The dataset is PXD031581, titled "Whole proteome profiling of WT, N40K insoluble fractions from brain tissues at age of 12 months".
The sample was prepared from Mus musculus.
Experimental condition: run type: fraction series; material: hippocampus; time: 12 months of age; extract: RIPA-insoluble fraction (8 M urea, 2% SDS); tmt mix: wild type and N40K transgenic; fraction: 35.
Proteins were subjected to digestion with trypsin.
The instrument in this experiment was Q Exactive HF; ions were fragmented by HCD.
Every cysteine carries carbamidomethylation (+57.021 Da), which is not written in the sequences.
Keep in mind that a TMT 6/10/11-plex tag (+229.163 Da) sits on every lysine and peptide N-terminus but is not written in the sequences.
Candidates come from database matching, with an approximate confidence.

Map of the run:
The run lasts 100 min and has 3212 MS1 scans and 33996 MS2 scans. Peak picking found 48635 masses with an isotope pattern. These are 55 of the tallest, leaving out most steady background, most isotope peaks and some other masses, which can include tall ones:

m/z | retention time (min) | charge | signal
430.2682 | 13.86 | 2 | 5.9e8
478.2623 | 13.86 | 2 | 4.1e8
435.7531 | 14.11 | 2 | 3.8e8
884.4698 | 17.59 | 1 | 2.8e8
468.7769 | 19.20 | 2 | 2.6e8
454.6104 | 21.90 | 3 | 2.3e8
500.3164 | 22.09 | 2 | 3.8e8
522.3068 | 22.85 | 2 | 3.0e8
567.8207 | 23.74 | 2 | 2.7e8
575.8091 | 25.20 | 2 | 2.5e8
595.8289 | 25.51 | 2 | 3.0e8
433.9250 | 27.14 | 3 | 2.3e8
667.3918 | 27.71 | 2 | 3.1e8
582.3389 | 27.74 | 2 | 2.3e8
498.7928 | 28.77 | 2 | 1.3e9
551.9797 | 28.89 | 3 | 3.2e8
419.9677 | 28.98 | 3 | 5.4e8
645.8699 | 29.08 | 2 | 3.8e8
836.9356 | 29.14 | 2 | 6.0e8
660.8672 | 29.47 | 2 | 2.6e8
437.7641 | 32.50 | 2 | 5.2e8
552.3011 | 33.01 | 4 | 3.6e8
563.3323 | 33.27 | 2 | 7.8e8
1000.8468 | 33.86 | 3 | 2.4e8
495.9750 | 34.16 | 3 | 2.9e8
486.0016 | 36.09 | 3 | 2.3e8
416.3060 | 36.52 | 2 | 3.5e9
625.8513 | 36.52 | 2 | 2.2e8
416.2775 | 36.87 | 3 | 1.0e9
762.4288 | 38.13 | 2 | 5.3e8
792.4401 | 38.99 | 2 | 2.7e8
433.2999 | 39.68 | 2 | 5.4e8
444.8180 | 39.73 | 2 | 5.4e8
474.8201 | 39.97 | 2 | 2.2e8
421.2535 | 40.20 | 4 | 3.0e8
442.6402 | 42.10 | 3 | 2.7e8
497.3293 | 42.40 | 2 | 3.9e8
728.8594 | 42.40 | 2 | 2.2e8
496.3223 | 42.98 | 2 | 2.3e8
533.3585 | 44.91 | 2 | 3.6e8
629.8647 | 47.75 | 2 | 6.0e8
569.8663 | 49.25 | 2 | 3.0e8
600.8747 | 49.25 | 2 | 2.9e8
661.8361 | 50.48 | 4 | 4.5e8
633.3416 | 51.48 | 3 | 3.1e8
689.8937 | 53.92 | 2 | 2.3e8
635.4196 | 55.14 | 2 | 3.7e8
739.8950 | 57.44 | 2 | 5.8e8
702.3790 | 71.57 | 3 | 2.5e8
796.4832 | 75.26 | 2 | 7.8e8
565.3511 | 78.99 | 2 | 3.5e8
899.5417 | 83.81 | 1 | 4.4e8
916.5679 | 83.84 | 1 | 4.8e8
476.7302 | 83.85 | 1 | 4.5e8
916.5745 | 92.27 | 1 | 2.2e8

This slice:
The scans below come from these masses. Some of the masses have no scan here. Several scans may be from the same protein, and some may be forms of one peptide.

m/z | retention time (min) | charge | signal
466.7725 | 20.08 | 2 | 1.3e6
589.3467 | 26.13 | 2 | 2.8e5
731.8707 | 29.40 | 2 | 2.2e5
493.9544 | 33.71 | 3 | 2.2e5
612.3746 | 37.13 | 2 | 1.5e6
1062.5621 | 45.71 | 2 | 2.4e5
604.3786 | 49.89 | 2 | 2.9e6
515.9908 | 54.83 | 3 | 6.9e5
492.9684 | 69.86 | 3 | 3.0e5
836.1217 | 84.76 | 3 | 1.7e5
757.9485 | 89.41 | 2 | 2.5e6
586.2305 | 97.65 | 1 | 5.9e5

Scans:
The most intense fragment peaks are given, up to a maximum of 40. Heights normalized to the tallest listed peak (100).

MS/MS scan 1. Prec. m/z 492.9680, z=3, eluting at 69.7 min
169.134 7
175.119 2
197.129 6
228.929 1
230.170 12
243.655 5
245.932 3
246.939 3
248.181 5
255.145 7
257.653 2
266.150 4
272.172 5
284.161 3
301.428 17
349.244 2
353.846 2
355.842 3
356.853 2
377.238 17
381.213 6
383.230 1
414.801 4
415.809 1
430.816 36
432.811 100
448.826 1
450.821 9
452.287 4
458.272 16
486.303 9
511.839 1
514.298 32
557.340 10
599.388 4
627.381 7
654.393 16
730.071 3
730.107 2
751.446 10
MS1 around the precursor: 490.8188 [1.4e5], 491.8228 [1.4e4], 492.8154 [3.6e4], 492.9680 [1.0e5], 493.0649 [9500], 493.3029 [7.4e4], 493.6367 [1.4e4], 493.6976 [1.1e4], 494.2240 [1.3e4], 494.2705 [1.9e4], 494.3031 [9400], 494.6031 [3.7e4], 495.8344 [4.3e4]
Peak identities:
b2 514.298
b1 377.238
y4 458.272
y6 654.393
tag ion 230.170
y5 557.340
y7 751.446
a2 486.303
b3 627.381
y2-17 255.145
int. PPVS 381.213
y2 272.172
a3 599.388
int. PVS-18 266.150
int. PVS 284.161
y1 175.119
b2^2 257.653
a1 349.244
int. PVSV 383.230
Candidate sequences:
1. FHLVPPVSVPR (99%)
Source protein: Membrane-associated phosphatidylinositol transfer protein 3 (Pitpnm3, Q3UHE1)

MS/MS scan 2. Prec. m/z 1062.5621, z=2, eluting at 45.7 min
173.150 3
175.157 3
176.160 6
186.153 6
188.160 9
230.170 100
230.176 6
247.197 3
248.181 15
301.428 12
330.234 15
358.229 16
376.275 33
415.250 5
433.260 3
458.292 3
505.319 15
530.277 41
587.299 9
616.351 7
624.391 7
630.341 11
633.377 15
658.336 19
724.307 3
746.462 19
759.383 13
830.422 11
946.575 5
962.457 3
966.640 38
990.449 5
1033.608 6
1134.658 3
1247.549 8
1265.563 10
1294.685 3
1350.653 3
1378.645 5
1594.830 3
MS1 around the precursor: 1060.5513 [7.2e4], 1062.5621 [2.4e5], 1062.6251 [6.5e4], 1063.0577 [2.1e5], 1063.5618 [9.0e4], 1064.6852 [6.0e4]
Peak identities:
tag ion 230.170
b3 530.277
y1 376.275
b5 658.336
y4 746.462
b1 358.229
y2 505.319
a1 330.234
y3 633.377
b6 759.383
a5 630.341
b7 830.422
b11 1265.563
b4 587.299
b11-18 1247.549
y3-17 616.351
y7 1033.608
b2 415.250
b12 1378.645
y6 946.575
b8 990.449
y13 1594.830
a8 962.457
y8 1134.658
a12 1350.653
y9 1294.685
Candidate sequences:
1. QGDGATACTSSILQEK (90%)
Source protein: Membrane-associated phosphatidylinositol transfer protein 3 (Pitpnm3, Q3UHE1)

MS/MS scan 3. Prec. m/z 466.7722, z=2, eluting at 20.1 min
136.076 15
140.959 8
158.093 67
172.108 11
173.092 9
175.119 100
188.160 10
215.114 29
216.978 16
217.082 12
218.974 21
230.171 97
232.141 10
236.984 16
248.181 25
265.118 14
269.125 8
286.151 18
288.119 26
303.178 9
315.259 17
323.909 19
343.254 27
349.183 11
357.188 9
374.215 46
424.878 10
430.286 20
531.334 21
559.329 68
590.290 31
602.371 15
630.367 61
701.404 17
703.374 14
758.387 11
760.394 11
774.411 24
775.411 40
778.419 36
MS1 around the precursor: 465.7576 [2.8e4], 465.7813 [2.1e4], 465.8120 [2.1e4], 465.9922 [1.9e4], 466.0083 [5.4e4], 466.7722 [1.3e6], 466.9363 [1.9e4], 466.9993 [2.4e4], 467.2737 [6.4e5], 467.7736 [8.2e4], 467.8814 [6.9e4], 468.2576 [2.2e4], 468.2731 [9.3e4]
Peak identities:
y1 175.119
tag ion 230.171
b3 559.329
y1-17 158.093
b4 630.367
y4 374.215
y6 590.290
y2-17 215.114
b1 343.254
int. SEA 288.119
a3 531.334
b2 430.286
y3-17 286.151
b5 701.404
a1 315.259
a4 602.371
int. SE 217.082
y2 232.141
y4-17 357.188
y3 303.178
Candidate sequences:
1. LSEAAGR (99%)
Source protein: Peroxisomal biogenesis factor 19 (Pex19, Q8VCI5)

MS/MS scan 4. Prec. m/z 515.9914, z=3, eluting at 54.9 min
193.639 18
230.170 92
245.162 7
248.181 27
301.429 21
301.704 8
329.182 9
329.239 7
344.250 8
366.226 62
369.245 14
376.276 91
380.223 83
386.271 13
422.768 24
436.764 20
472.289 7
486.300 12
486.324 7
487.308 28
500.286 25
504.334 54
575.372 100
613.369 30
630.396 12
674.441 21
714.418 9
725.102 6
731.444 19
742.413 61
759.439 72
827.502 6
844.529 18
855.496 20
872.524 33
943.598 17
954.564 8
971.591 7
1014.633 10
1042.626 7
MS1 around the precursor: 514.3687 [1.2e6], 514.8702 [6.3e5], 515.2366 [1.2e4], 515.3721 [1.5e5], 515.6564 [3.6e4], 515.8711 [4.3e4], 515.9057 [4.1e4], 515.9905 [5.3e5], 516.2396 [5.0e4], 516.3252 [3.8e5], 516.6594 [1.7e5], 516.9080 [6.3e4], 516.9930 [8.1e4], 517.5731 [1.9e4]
Peak identities:
y3 575.372
tag ion 230.170
y1 376.276
b4^2 380.223
b4 759.439
b4-17 742.413
y2 504.334
b5 872.524
b3-17 613.369
y2-17 487.308
b2-17 500.286
y4 674.441
b5^2 436.764
b5-17 855.496
a4 731.444
b1^2 193.639
a5 844.529
a6 943.598
b1 386.271
b6^2 486.300
b3 630.396
a7 1014.633
b6-17 954.564
b6 971.591
b7 1042.626
y2-18 486.324
Candidate sequences:
1. RMLELVAQK (99%)
Source protein: UBX domain-containing protein 1 (Ubxn1, Q922Y1)

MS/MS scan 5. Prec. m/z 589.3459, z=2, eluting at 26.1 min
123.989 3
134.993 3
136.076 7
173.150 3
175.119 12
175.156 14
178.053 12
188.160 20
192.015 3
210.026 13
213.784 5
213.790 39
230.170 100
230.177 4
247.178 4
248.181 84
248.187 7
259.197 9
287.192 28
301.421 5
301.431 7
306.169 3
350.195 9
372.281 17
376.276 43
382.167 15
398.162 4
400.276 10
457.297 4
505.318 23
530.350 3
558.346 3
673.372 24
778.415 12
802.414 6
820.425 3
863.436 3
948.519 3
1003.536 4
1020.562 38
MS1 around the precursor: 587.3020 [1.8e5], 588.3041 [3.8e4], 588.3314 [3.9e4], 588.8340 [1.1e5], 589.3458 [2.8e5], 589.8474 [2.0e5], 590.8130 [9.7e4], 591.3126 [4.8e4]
Peak identities:
tag ion 230.170
y1 376.276
b1 287.192
b5 673.372
y2 505.318
a2 372.281
y5 778.415
b2 400.276
a1 259.197
b6 802.414
b3 457.297
a4 530.350
b4 558.346
Candidate sequences:
1. GLGTDEK (60%)
2. GIGTDEK (40%)
Source protein: Annexin A3 (Anxa3, O35639)

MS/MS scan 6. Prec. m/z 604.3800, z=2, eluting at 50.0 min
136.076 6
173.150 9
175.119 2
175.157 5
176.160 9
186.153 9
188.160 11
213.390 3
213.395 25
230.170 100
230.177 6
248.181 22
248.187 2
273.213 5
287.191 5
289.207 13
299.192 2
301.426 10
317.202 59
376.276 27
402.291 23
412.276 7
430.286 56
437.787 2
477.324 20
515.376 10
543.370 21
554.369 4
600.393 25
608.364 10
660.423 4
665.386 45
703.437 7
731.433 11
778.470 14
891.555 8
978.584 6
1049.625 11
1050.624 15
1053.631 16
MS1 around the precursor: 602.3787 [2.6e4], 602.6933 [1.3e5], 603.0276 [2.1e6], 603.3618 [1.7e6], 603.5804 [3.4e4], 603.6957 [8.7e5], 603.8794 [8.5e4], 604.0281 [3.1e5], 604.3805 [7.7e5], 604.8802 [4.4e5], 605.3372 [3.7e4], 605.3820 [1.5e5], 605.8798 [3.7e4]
Peak identities:
tag ion 230.170
b1 317.202
b2 430.286
y4 665.386
y1 376.276
b4 600.393
a2 402.291
b3 543.370
y2 477.324
y5 778.470
a1 289.207
b5 731.433
y3 608.364
a3 515.376
y6 891.555
b2-18 412.276
a5 703.437
Candidate sequences:
1. SLIGMTK (99%)
Source protein: Sorting nexin-1 (Snx1, Q9WV80)

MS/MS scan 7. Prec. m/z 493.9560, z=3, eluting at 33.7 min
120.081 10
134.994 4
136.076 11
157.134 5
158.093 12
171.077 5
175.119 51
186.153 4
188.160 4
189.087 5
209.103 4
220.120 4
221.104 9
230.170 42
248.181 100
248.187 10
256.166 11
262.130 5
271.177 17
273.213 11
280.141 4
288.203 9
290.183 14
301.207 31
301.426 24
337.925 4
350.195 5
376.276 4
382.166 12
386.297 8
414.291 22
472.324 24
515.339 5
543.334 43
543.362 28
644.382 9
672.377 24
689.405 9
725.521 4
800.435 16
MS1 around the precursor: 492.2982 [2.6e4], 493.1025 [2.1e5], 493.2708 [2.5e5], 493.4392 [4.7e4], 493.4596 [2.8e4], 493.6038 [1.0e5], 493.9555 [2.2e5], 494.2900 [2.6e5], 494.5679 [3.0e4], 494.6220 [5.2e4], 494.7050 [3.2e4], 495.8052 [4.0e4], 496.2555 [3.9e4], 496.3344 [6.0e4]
Peak identities:
y1 175.119
b3 543.334
tag ion 230.170
b1 301.207
y5 543.362
b4 672.377
y4 472.324
b2 414.291
y2-17 271.177
b5 800.435
y1-17 158.093
a1 273.213
int. AAL 256.166
y2 288.203
a4 644.382
a2 386.297
a3 515.339
int. HAA 280.141
int. HA 209.103
Candidate sequences:
1. AIEEQHAALLR (99%)
Source protein: Spectrin alpha chain, erythrocytic 1 (Spta1, P08032)

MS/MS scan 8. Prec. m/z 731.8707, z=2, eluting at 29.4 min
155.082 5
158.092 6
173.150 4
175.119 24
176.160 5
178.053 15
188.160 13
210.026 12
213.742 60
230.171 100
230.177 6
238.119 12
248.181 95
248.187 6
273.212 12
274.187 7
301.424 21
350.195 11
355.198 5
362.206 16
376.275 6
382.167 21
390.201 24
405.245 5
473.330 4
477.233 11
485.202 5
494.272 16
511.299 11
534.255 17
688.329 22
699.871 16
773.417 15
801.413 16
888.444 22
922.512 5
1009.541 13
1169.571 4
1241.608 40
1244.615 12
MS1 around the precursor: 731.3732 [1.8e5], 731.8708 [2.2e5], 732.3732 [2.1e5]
Peak identities:
tag ion 230.171
b1 390.201
y1 175.119
b5 688.329
b7 888.444
b3 534.255
a1 362.206
parent-64^2 699.871
b6 801.413
a6 773.417
y11-64 1009.541
y5-64 511.299
b2 477.233
y2 274.187
y1-17 158.092
int. PGLS 355.198
y10-64 922.512
Candidate sequences:
1. CSGPGLSPGM[Oxidation]VR (98%)
Source protein: Filamin-A (Flna, Q8BTM8)

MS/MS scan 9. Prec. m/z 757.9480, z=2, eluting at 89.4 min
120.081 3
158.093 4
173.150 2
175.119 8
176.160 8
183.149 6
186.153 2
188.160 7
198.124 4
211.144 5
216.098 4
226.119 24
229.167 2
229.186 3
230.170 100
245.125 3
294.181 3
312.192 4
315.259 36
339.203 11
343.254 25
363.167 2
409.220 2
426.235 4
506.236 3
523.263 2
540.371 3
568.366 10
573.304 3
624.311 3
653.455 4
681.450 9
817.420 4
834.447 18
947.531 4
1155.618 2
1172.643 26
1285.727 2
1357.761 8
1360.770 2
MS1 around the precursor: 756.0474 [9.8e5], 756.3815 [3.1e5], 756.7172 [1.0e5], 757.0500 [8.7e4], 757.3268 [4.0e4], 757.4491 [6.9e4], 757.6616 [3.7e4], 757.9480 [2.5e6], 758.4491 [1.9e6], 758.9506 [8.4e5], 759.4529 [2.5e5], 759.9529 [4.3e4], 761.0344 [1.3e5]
Peak identities:
tag ion 230.170
a1 315.259
y10 1172.643
b1 343.254
int. PQ 226.119
y7 834.447
int. PQL 339.203
b3 568.366
b4 681.450
y1 175.119
int. LP-28 183.149
int. LP 211.144
int. TN 216.098
int. PITN 426.235
int. PIT 312.192
int. PQ-28 198.124
y1-17 158.093
y8 947.531
y7-17 817.420
a4 653.455
y2-17 245.125
int. PIT-18 294.181
a3 540.371
y5 624.311
int. PITNF 573.304
y4-17 506.236
F immonium 120.081
y4 523.263
y10-17 1155.618
int. TNF 363.167
y3 409.220
Candidate sequences:
1. LPQLPITNFSR (99%)
Source protein: Filamin-A (Flna, Q8BTM8)

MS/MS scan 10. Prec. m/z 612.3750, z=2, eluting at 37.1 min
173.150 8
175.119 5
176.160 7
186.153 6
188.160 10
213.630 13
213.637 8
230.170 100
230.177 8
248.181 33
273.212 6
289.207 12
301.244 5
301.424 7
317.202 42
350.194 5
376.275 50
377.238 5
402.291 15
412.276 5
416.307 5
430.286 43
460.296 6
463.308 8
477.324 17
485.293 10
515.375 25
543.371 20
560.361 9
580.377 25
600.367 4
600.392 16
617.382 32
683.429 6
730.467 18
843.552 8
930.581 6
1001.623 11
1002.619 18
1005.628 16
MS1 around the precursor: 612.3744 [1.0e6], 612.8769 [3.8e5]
Compared with scan 6, this peptide measures about 15.99 Da heavier. Recurring here: scan 6's b1, b2, b3, b4, y1 and y2.
Peak identities:
tag ion 230.170
y1 376.275
b2 430.286
b1 317.202
y4-64 617.382
parent-64^2 580.377
a3 515.375
b3 543.371
y5-64 730.467
y2 477.324
b4 600.392
a2 402.291
a1 289.207
y3-64 560.361
y6-64 843.552
y2-17 460.296
b5-64 683.429
b2-18 412.276
Candidate sequences:
1. SLIGM[Oxidation]TK (99%)
Source protein: Sorting nexin-1 (Snx1, Q9WV80)

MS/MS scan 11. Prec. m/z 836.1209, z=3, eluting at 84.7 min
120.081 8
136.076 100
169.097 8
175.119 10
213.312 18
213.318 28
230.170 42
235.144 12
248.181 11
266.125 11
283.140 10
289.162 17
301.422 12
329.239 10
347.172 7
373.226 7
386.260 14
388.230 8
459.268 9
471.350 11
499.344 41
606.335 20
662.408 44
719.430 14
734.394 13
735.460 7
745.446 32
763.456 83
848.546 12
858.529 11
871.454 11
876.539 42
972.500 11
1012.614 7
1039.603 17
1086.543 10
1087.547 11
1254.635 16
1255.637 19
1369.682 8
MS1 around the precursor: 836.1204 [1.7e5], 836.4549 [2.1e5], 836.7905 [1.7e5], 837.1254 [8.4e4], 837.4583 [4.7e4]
Peak identities:
Y immonium 136.076
b5 763.456
b4 662.408
tag ion 230.170
b6 876.539
b3 499.344
b5-18 745.446
y6 606.335
y12 iso1 1255.637
b7 1039.603
y3 289.162
y12 1254.635
b2 386.260
y7 734.394
a6 848.546
b6-18 858.529
int. HQ 266.125
y8 871.454
y10 iso1 1087.547
y9 972.500
a3 471.350
y1 175.119
int. NPA 283.140
b1 329.239
y10 1086.543
y5 459.268
F immonium 120.081
int. PA 169.097
y4 388.230
a5 735.460
int. QFA 347.172
Candidate sequences:
1. VGLYTIYVNPANTHQFAVGGR (99%)
Source protein: DDB1- and CUL4-associated factor 8 (Dcaf8, Q8N7N5)

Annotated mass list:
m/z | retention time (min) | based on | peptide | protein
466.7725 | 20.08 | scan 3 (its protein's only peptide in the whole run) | LSEAAGR | Pex19 (rests on one peptide)
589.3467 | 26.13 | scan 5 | GLGTDEK (I or L uncertain) | Anxa3
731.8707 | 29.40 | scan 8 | CSGPGLSPGM[Oxidation]VR | Flna
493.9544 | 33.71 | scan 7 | AIEEQHAALLR | Spta1
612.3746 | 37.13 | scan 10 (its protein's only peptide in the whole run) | SLIGM[Oxidation]TK | Snx1 (rests on one peptide)
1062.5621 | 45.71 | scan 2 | QGDGATACTSSILQEK | Pitpnm3
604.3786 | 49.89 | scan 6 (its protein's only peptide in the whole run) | SLIGMTK | Snx1 (rests on one peptide)
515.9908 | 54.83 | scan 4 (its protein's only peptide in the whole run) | RMLELVAQK | Ubxn1 (rests on one peptide)
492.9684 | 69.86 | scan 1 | FHLVPPVSVPR | Pitpnm3
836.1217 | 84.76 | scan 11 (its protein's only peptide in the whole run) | VGLYTIYVNPANTHQFAVGGR | Dcaf8 (rests on one peptide)
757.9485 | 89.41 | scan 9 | LPQLPITNFSR | Flna
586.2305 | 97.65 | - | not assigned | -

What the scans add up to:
- Scans 1 and 2: 2 peptides of Membrane-associated phosphatidylinositol transfer protein 3 (Pitpnm3, Q3UHE1). These scans cover residues 75-90 and 452-462 of its 974 residues.
- Scans 8 and 9: 2 peptides of Filamin-A (Flna, Q8BTM8). These scans cover residues 180-190 and 1453-1464 of its 2647 residues.